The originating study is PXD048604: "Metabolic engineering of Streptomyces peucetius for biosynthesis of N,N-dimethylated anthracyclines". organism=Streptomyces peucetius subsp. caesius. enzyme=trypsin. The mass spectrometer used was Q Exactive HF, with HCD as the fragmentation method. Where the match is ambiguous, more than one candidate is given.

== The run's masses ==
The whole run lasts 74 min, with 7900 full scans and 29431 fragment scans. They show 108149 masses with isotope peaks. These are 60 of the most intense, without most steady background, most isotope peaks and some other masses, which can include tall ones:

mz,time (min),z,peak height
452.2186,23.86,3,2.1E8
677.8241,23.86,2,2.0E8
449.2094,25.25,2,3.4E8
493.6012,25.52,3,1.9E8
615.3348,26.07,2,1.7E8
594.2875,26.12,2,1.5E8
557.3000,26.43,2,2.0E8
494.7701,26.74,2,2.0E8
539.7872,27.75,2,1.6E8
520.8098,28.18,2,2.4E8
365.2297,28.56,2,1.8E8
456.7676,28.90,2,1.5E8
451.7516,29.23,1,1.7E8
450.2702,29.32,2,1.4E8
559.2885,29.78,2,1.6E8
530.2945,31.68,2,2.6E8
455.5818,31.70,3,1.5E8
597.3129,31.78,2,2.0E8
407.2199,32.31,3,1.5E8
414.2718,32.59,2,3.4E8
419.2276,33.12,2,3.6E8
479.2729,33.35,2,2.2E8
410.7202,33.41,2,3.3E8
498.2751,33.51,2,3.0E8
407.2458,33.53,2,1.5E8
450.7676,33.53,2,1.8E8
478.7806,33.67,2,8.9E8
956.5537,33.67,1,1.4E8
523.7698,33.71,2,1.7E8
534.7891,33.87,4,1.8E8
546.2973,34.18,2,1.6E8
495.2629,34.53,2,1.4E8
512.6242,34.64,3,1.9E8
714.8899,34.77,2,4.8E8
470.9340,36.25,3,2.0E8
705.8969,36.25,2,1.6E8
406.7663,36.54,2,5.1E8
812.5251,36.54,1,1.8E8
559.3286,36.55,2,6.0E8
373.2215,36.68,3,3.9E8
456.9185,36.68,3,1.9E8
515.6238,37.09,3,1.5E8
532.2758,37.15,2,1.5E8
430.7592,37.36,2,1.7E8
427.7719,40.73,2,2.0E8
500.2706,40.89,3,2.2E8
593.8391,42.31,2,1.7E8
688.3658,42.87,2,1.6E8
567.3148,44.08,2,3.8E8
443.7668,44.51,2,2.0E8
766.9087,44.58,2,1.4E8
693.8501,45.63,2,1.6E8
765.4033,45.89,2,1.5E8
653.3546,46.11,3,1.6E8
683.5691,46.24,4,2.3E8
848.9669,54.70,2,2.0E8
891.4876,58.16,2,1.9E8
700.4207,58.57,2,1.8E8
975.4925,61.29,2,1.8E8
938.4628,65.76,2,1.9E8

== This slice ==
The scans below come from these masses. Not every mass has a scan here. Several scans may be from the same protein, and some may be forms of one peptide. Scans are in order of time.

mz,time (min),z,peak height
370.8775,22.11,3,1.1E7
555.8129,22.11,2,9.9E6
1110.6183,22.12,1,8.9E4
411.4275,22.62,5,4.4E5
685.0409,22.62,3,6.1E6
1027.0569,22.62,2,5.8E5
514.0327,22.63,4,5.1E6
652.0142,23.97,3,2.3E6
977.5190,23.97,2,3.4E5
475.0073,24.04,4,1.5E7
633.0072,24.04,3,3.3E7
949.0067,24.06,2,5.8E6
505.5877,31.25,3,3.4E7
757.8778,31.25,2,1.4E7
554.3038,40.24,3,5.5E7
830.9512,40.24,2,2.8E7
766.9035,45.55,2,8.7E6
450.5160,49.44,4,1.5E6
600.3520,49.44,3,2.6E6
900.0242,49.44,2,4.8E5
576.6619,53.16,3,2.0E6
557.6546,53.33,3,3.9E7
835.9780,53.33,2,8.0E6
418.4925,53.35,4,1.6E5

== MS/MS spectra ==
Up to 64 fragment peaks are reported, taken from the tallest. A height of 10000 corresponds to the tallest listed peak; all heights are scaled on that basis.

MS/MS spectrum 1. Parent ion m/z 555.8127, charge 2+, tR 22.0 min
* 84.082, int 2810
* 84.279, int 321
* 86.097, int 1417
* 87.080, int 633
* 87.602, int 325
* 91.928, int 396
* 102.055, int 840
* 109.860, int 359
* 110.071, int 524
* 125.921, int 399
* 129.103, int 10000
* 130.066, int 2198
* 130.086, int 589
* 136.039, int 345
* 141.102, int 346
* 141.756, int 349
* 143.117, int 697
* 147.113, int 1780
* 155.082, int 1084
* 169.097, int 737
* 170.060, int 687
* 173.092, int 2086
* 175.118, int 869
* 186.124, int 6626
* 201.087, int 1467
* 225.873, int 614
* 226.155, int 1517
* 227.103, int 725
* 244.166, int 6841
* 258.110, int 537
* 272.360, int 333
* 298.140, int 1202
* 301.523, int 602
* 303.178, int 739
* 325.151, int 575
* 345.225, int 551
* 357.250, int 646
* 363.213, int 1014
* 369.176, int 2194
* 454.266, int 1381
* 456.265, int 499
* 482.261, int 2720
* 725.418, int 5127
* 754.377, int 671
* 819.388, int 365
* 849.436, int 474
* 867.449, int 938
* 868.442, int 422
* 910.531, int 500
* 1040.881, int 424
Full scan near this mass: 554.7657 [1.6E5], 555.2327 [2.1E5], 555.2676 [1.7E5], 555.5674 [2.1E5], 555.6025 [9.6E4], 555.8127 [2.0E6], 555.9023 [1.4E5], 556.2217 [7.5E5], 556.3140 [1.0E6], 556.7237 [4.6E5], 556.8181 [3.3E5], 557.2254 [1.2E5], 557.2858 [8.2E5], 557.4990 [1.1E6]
Fragment annotation: y1 +K = 147.113, y2 +P = 244.166, y3 +L = 357.250, y7 = 725.418, y7^2 = 363.213, y9 +GK = 910.531, b2 +AE = 201.087, b3 +G = 258.110, b8 = 754.377, b9 +L = 867.449, y1-H2O = 129.103, y1-NH3 = 130.086, y2-H2O = 226.155, b4-NH3 = 369.176, b6-NH3^2 = 298.140, b9-H2O = 849.436, a2 = 173.092, internal PEAAL = 482.261, immonium K-NH3 = 84.082, immonium L/I = 86.097, immonium E = 102.055
ID: AEGKPEAALPK, almost certain
From: Elongation factor Ts (tsf, A0ABY6ICE8)

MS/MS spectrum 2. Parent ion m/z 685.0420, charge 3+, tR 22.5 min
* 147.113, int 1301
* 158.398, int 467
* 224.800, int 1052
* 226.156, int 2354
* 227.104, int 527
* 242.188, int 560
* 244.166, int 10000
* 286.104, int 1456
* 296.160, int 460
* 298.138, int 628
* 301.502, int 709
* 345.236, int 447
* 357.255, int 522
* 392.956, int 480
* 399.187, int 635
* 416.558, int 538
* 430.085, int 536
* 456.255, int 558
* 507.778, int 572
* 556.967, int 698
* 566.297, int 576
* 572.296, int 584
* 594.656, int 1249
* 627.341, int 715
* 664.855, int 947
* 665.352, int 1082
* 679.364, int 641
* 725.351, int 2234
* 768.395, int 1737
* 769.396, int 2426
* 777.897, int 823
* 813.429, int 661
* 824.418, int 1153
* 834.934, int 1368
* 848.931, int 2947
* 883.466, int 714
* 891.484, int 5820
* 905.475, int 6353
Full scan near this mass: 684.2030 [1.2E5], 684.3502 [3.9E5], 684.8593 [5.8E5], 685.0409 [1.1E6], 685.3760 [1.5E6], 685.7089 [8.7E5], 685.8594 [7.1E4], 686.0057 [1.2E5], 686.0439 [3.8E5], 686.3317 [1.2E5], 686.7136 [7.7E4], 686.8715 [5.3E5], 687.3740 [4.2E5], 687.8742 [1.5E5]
Compared with scan 1, the neutral mass is about 942.49 Da heavier. The peaks in common include scan 1's y1, y2 and y3.
Fragment annotation: y1 +K = 147.113, y2 +P = 244.166, y3 +L = 357.255, b4 = 456.255, b9^2 = 507.778, b10^2 +E = 572.296, b12^2 +GK = 664.855, b14^2 +PE = 777.897, b15^2 +A = 813.429, b16^2 +A = 848.931, b17^2 +L = 905.475, y2-H2O = 226.156, b7-H2O = 769.396, p-NH3^3 = 679.364, internal PE = 227.104, b12^2+i = 665.352
ID: RVAEETTRAEGKPEAALPK, almost certain
From: Elongation factor Ts (tsf, A0ABY6ICE8)

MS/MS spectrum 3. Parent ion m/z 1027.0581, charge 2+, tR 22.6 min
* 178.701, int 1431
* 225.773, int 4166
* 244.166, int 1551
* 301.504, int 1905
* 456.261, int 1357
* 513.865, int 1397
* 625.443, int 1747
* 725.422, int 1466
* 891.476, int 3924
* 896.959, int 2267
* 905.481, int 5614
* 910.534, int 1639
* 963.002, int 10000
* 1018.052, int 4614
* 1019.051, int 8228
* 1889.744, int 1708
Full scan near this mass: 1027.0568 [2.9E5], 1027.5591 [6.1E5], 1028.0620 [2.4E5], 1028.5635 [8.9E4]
The same neutral mass as scan 2, in a different charge state and at about the same time. Shared peaks include that scan's b4, b17^2 and y2.
Fragment annotation: y2 +PK = 244.166, y7 = 725.422, y9 +GK = 910.534, b4 = 456.261, b17^2 = 905.481, b17-NH3^2 = 896.959, p-H2O^2 = 1018.052
ID: RVAEETTRAEGKPEAALPK, about even
From: Elongation factor Ts (tsf, A0ABY6ICE8), if the peptide is right

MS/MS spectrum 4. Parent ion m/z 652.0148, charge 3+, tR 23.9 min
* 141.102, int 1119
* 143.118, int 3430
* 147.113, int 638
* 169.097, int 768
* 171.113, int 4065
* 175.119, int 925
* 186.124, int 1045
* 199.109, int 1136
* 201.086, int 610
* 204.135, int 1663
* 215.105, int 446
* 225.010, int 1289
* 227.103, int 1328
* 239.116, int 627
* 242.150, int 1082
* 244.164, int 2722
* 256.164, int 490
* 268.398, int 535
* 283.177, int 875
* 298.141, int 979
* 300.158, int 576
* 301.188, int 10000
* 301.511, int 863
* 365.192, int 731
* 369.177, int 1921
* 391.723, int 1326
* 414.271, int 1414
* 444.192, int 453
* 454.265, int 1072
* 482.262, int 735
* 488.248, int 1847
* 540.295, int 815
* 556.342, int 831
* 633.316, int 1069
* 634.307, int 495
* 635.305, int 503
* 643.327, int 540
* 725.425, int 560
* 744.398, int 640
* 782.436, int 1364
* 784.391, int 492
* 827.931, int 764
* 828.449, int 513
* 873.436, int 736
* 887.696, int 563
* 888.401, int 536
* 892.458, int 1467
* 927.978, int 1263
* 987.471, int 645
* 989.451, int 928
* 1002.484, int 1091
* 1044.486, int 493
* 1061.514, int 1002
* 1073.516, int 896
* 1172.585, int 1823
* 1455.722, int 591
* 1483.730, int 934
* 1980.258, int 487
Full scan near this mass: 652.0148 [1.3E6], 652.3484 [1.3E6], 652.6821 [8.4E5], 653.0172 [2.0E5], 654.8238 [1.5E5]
Fragment annotation: y1 +K(cam) = 204.135, y2 +P = 301.188, y3 +L = 414.271, y5 +AA = 556.342, y7 +PE = 782.436, y7^2 = 391.723, y15^2 = 827.931, y16^2 +E = 892.458, y17^2 +A = 927.978, b2 +VA = 171.113, b3 +E = 300.158, b9 = 987.471, b10 +G = 1044.486, b11 +K = 1172.585, y1-H2O = 186.124, y2-H2O = 283.177, y10-NH3^2 = 540.295, a2 = 143.118, internal PE-CO = 199.109, internal AE = 201.086, internal PE = 227.103, internal AAL = 256.164, internal PEA = 298.141, internal PEAA = 369.177, internal PEAAL = 482.262, internal ETTR = 488.248
ID: VAEETTRAEGKPEAALPK(cam), more likely than not
From: Elongation factor Ts (tsf, A0ABY6ICE8), if the peptide is right

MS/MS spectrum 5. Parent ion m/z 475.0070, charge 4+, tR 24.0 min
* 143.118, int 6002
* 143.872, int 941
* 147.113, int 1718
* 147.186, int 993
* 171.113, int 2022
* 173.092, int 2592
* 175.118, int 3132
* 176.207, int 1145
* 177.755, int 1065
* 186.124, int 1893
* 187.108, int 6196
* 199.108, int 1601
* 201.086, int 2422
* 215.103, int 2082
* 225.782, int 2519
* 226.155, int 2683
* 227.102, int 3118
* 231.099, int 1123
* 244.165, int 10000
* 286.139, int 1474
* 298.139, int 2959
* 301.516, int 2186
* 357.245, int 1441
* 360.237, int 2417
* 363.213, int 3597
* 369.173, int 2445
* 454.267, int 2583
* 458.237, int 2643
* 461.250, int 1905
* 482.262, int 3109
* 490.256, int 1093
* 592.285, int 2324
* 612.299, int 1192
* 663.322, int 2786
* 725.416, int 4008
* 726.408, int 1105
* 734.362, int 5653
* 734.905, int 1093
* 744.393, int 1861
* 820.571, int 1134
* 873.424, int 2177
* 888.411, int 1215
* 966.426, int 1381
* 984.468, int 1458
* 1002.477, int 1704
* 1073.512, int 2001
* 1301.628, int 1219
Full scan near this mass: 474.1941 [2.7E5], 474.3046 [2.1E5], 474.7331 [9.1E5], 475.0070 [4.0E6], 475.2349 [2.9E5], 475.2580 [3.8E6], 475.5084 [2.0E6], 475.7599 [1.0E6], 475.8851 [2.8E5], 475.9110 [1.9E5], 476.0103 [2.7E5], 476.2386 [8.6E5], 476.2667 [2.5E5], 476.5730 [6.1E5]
Compared with scan 1, the neutral mass is about 786.39 Da heavier. The peaks in common include scan 1's y1, y2, y3, y7 and y7^2.
Fragment annotation: y1 +K = 147.113, y2 +P = 244.165, y3 +L = 357.245, y7 = 725.416, y7^2 = 363.213, y14^2 = 734.905, b2 +VA = 171.113, y2-H2O = 226.155, y14-NH3^2 = 726.408, a2 = 143.118, internal PEA = 298.139, internal TRAE = 458.237, internal PEAAL = 482.262
ID: VAEETTRAEGKPEAALPK, highly likely
From: Elongation factor Ts (tsf, A0ABY6ICE8)

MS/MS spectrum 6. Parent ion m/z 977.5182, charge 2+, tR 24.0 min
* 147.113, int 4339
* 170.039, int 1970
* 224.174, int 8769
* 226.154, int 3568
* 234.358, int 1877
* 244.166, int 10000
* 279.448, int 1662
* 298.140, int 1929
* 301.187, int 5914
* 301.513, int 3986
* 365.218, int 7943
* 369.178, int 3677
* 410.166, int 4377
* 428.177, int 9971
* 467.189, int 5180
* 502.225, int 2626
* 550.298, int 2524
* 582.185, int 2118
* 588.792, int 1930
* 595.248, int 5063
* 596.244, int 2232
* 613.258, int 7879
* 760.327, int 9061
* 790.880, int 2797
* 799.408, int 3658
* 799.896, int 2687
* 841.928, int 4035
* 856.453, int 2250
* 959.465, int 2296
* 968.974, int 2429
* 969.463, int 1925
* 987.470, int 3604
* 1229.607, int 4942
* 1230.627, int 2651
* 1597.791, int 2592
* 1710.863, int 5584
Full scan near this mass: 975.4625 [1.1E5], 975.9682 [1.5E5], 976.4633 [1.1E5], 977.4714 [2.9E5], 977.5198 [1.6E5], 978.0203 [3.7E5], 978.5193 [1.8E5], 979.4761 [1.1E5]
Fragment annotation: y1 +K = 147.113, y2 +P = 244.166, b9 = 987.470, b11 +GK(cam) = 1229.607, b15 = 1597.791, b15^2 = 799.408, b16 +L = 1710.863, y2-H2O = 226.154, b9-H2O = 969.463, b15-NH3^2 = 790.880, internal PEA = 298.140, internal PEAA = 369.178
ID: VAEETTRAEGK(cam)PEAALPK, less likely
From: Elongation factor Ts (tsf, A0ABY6ICE8), if the peptide is right

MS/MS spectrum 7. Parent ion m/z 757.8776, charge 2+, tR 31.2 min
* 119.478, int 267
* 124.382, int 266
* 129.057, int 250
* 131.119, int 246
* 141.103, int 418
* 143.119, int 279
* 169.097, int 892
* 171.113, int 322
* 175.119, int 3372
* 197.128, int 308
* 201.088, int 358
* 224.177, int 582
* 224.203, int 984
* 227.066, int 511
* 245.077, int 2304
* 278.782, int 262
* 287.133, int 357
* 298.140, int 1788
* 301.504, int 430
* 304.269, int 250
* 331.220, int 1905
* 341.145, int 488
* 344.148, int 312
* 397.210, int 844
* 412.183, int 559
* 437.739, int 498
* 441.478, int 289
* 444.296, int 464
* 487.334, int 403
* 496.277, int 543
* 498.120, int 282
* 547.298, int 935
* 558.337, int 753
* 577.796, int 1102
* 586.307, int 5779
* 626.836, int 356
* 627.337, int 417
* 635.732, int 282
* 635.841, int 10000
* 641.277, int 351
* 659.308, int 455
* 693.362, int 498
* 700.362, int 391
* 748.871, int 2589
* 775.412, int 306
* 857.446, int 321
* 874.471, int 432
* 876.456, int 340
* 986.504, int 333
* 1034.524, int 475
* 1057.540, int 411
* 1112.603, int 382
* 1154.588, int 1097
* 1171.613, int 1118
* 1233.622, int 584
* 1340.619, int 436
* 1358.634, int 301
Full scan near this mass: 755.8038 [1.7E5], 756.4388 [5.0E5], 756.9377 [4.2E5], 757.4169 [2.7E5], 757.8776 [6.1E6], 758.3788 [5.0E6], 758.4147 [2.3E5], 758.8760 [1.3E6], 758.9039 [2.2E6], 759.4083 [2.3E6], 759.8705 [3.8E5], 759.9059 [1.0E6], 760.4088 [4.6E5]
Fragment annotation: y1 +R = 175.119, y2 +R = 331.220, y4 +SE = 547.298, y6 +VE = 775.412, y7 +V = 874.471, y7^2 = 437.739, y10 +PAE = 1171.613, y10^2 = 586.307, y11^2 +V = 635.841, y12^2 +D = 693.362, b2 +ED = 245.077, b3 +V = 344.148, b6 +PAE = 641.277, b12 = 1340.619, y5-NH3 = 659.308, y7-NH3 = 857.446, y8-NH3 = 986.504, y9-NH3 = 1057.540, y10-NH3 = 1154.588, y10-NH3^2 = 577.796, y11-H2O^2 = 626.836, y11-NH3^2 = 627.337, b2-H2O = 227.066, p-H2O^2 = 748.871, internal PA-CO = 141.103, internal PA = 169.097, internal VP = 197.128, internal AE = 201.088, internal PAE = 298.140, internal VPAE = 397.210, internal PAEVV = 496.277
ID: EDVPAEVVESERR, almost certain
From: Elongation factor Ts (tsf, A0ABY6ICE8)

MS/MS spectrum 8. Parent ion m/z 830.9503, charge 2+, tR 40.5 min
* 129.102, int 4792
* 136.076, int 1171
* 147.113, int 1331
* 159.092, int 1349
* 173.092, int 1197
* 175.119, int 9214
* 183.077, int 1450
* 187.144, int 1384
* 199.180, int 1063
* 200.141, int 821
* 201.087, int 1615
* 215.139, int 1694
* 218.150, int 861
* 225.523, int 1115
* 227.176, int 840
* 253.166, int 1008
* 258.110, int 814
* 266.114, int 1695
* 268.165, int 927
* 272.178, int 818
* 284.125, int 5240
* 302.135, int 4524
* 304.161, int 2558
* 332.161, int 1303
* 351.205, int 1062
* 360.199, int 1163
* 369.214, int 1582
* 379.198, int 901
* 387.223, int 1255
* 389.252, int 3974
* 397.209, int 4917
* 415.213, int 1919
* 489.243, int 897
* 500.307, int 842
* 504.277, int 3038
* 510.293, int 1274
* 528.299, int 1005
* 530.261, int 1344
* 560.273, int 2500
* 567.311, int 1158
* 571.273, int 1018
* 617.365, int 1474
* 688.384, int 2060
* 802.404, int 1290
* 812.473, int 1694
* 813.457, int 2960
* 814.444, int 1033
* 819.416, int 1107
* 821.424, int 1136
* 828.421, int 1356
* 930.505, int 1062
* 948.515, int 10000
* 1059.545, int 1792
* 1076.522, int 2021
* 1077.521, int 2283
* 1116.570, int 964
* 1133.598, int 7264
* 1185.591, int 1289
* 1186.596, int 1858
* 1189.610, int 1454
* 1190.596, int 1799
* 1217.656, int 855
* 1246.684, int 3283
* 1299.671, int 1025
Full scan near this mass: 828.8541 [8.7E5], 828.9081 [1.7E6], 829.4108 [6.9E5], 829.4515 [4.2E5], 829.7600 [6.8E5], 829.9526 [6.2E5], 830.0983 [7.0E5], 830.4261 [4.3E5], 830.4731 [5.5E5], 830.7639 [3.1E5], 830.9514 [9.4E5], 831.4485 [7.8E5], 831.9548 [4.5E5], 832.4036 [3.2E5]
Fragment annotation: y1 +K = 147.113, y3 +NK = 389.252, y4 +D = 504.277, y5 +L = 617.365, y8 +PYA = 948.515, y10 +GQ = 1133.598, y11 +L = 1246.684, b2 +EA = 201.087, b3 +T = 302.135, b4 +L = 415.213, b5 +L = 528.299, y1-H2O = 129.102, y8-H2O = 930.505, y9-NH3 = 1059.545, y10-NH3 = 1116.570, b2-H2O = 183.077, b3-H2O = 284.125, b4-H2O = 397.209, b5-H2O = 510.293, a2 = 173.092, a4 = 387.223, a5 = 500.307, internal TL-CO = 187.144, internal LL-CO = 199.180, internal TL = 215.139, internal LL = 227.176, internal PYA = 332.161, internal PYALD = 560.273, immonium Y = 136.076
ID: EATLLGQPYALDNKK, almost certain
From: Elongation factor Ts (tsf, A0ABY6ICE8)

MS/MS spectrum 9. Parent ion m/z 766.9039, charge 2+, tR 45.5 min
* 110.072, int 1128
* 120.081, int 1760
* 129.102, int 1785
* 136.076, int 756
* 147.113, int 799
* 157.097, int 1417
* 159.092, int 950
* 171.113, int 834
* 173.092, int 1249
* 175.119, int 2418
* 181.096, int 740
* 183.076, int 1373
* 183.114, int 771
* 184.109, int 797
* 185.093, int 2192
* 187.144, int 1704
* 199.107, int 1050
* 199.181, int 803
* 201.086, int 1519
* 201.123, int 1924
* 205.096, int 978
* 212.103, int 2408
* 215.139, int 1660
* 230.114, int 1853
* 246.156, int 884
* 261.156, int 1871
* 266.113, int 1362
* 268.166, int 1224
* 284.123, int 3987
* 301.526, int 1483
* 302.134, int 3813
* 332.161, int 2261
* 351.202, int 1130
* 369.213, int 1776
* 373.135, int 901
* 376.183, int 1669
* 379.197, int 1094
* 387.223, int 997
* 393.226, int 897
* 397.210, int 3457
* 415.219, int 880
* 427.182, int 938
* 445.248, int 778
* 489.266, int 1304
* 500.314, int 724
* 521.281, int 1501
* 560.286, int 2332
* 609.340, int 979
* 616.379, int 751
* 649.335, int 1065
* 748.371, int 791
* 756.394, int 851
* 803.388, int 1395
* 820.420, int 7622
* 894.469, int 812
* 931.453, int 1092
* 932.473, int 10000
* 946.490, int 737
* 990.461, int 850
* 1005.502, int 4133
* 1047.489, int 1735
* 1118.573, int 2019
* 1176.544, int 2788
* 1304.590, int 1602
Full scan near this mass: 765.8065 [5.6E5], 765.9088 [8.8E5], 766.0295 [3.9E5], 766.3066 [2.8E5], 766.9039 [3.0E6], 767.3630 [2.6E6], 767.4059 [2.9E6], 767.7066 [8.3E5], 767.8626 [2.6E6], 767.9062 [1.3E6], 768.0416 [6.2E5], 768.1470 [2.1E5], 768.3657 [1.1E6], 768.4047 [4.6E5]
Compared with scan 8, this peptide measures about 128.09 Da lighter. The peaks in common include scan 8's b2, b3, b4 and y1. Moved by the same mass: that scan's y3 to 261.156 (y2 here), y4 to 376.183 (y3 here), y5 to 489.266 (y4 here), y8 to 820.420 (y7 here), y10 to 1005.502 (y9 here).
Fragment annotation: y1 +K = 147.113, y2 +N = 261.156, y3 +D = 376.183, y4 +L = 489.266, y7 +PYA = 820.420, y9 +GQ = 1005.502, y10 +L = 1118.573, b2 +EA = 201.086, b3 +T = 302.134, b4 +L = 415.219, y1-H2O = 129.102, y7-NH3 = 803.388, y8-NH3 = 931.453, b2-H2O = 183.076, b3-H2O = 284.123, b4-H2O = 397.210, a2 = 173.092, a4 = 387.223, internal PYA = 332.161, internal PYAL = 445.248, immonium Y = 136.076
ID: EATLLGQPYALDNK, almost certain
From: Elongation factor Ts (tsf, A0ABY6ICE8)

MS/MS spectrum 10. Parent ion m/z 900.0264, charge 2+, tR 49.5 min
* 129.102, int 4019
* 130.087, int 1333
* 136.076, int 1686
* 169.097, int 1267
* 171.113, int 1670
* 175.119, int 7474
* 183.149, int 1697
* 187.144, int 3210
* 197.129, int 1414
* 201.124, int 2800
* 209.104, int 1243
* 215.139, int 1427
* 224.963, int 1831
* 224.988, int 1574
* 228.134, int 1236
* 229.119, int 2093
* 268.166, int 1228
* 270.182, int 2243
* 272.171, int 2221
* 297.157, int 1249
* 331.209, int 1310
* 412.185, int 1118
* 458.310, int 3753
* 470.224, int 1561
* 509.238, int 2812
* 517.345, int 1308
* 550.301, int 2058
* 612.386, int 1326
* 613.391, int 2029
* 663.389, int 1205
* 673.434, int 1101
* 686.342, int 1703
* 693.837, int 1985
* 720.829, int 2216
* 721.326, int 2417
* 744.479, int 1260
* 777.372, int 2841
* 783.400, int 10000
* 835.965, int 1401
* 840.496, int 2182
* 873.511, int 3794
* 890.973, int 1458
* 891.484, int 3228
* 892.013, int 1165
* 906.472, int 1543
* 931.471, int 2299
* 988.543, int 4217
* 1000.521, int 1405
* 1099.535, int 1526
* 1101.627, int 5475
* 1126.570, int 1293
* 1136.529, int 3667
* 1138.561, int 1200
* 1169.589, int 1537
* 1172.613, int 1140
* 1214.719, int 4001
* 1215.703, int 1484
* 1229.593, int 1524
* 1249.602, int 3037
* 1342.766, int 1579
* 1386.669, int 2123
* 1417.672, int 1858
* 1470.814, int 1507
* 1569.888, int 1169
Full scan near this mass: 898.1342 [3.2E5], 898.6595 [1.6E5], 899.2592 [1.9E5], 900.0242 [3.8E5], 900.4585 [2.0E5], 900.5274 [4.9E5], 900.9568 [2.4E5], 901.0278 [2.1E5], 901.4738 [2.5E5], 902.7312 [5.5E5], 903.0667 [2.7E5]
Fragment annotation: y1 +R = 175.119, y4 +TLK = 517.345, y6 +GV = 673.434, y7 +A = 744.479, y8 +E = 873.511, y9 +D = 988.543, y10 +L = 1101.627, y11 +I = 1214.719, y12 +Q = 1342.766, y13 +Q = 1470.814, y14 +V = 1569.888, y15^2 +T = 835.965, internal AGV = 228.134
ID: KTVQQILDEAGVTLKR, almost certain
From: Elongation factor Ts (tsf, A0ABY6ICE8)

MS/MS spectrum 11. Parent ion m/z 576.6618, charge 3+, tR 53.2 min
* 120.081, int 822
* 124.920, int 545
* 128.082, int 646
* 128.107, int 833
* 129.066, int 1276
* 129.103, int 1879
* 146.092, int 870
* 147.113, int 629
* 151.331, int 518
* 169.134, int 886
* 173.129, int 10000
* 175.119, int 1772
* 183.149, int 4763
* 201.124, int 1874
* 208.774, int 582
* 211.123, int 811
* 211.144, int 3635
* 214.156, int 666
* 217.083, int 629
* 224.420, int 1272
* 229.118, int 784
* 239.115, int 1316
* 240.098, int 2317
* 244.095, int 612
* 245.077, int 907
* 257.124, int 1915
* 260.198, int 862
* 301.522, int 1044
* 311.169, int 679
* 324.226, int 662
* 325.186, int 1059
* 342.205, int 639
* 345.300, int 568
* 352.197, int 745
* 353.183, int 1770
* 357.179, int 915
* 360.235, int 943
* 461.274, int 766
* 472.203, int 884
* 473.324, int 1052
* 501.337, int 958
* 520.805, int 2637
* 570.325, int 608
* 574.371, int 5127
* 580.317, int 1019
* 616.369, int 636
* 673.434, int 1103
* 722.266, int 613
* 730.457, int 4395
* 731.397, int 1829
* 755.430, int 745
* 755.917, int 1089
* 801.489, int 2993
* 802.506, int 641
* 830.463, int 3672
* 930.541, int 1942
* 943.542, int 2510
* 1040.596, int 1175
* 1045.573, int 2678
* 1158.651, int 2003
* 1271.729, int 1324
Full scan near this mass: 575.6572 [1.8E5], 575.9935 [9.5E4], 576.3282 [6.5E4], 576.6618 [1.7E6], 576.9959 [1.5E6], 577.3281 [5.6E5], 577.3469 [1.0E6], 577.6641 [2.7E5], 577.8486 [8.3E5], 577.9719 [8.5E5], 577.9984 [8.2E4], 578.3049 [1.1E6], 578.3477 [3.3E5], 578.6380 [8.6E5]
Fragment annotation: y1 +R = 175.119, y2 +K(cam) = 360.235, y3 +L = 473.324, y4 +T = 574.371, y5 +V = 673.434, y6 +G = 730.457, y7 +A = 801.489, y8 +E = 930.541, y9 +D = 1045.573, y10 +L = 1158.651, y11 +I = 1271.729, b2 +TV = 201.124, b5 +QQI = 570.325, y13-H2O^2 = 755.430, y13-NH3^2 = 755.917, b3-H2O = 311.169, a2 = 173.129, internal AG = 129.066, internal DE-CO = 217.083, internal LD = 229.118, internal DE = 245.077, internal QQ = 257.124, internal ILD = 342.205, internal EAGV = 357.179
ID: TVQQILDEAGVTLK(cam)R, highly likely
From: Elongation factor Ts (tsf, A0ABY6ICE8)

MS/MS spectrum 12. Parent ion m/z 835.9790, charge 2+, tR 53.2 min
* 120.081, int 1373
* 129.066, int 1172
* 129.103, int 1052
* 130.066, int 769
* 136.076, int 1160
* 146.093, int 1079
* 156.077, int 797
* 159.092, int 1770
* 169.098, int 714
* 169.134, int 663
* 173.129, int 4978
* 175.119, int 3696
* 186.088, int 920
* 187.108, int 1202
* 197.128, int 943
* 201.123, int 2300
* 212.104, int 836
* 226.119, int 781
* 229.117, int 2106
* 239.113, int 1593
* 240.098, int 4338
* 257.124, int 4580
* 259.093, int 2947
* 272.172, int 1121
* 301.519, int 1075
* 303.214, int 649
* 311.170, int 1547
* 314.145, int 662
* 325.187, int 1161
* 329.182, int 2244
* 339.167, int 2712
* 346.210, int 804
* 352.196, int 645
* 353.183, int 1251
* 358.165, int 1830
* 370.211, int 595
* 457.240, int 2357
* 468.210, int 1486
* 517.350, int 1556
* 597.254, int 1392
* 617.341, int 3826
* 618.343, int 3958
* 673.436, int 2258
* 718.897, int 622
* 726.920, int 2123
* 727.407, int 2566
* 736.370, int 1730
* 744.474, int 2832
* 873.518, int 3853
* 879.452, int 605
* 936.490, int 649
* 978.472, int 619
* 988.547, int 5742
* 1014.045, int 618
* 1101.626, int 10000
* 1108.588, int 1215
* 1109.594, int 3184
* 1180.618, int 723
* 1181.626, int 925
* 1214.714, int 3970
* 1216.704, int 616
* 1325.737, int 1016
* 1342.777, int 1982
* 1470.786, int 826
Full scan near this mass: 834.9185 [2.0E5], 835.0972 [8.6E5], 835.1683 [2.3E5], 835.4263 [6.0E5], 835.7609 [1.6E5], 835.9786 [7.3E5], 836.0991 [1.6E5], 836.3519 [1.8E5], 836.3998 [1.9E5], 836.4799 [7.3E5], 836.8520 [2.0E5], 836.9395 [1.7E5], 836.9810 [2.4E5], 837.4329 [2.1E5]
Compared with scan 11, this peptide measures about 57.02 Da lighter. Recurring here: scan 11's b2 and y1. Shifted by that mass: that scan's y2 to 303.214, y4 to 517.350, y6 to 673.436, y7 to 744.474, y8 to 873.518.
Fragment annotation: y1 +R = 175.119, y2 +K = 303.214, y4 +TL = 517.350, y6 +GV = 673.436, y7 +A = 744.474, y8 +E = 873.518, y9 +D = 988.547, y10 +L = 1101.626, y11 +I = 1214.714, y12 +Q = 1342.777, b2 +TV = 201.123, b3 +Q = 329.182, b4 +Q = 457.240, y12-NH3 = 1325.737, y13-H2O^2 = 726.920, y13-NH3^2 = 727.407, b3-H2O = 311.170, a2 = 173.129, internal AG = 129.066, internal LD = 229.117, internal QQ = 257.124, internal QQI = 370.211
ID: TVQQILDEAGVTLKR, almost certain
From: Elongation factor Ts (tsf, A0ABY6ICE8)

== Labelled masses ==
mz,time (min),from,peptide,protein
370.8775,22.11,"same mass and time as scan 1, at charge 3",AEGKPEAALPK,tsf
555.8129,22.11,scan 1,AEGKPEAALPK,tsf
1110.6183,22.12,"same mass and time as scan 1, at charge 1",AEGKPEAALPK,tsf
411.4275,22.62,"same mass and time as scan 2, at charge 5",RVAEETTRAEGKPEAALPK,tsf
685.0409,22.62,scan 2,RVAEETTRAEGKPEAALPK,tsf
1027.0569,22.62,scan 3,RVAEETTRAEGKPEAALPK (uncertain),"tsf, if the peptide is right"
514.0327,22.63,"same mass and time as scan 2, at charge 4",RVAEETTRAEGKPEAALPK,tsf
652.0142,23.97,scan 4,VAEETTRAEGKPEAALPK(cam) (uncertain),"tsf, if the peptide is right"
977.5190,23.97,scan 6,VAEETTRAEGK(cam)PEAALPK (only a guess),"tsf, if the peptide is right"
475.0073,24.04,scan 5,VAEETTRAEGKPEAALPK,tsf
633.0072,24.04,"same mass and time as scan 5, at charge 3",VAEETTRAEGKPEAALPK,tsf
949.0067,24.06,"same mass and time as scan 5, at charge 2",VAEETTRAEGKPEAALPK,tsf
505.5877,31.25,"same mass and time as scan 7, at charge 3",EDVPAEVVESERR,tsf
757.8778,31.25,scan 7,EDVPAEVVESERR,tsf
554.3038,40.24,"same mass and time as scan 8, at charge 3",EATLLGQPYALDNKK,tsf
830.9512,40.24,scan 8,EATLLGQPYALDNKK,tsf
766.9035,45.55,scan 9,EATLLGQPYALDNK,tsf
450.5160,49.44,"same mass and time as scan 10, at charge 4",KTVQQILDEAGVTLKR,tsf
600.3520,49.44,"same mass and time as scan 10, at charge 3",KTVQQILDEAGVTLKR,tsf
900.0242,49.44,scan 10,KTVQQILDEAGVTLKR,tsf
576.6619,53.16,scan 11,TVQQILDEAGVTLK(cam)R,tsf
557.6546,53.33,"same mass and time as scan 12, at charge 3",TVQQILDEAGVTLKR,tsf
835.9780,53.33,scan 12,TVQQILDEAGVTLKR,tsf
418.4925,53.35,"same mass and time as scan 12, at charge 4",TVQQILDEAGVTLKR,tsf

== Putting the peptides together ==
- Scans 1, 2, 5, 7, 8, 9, 10, 11 and 12: 8 peptides of Elongation factor Ts (tsf, A0ABY6ICE8). These scans cover residues 199-229 and 241-270 of its 278 residues. Scans 3, 4 and 6 may belong here too.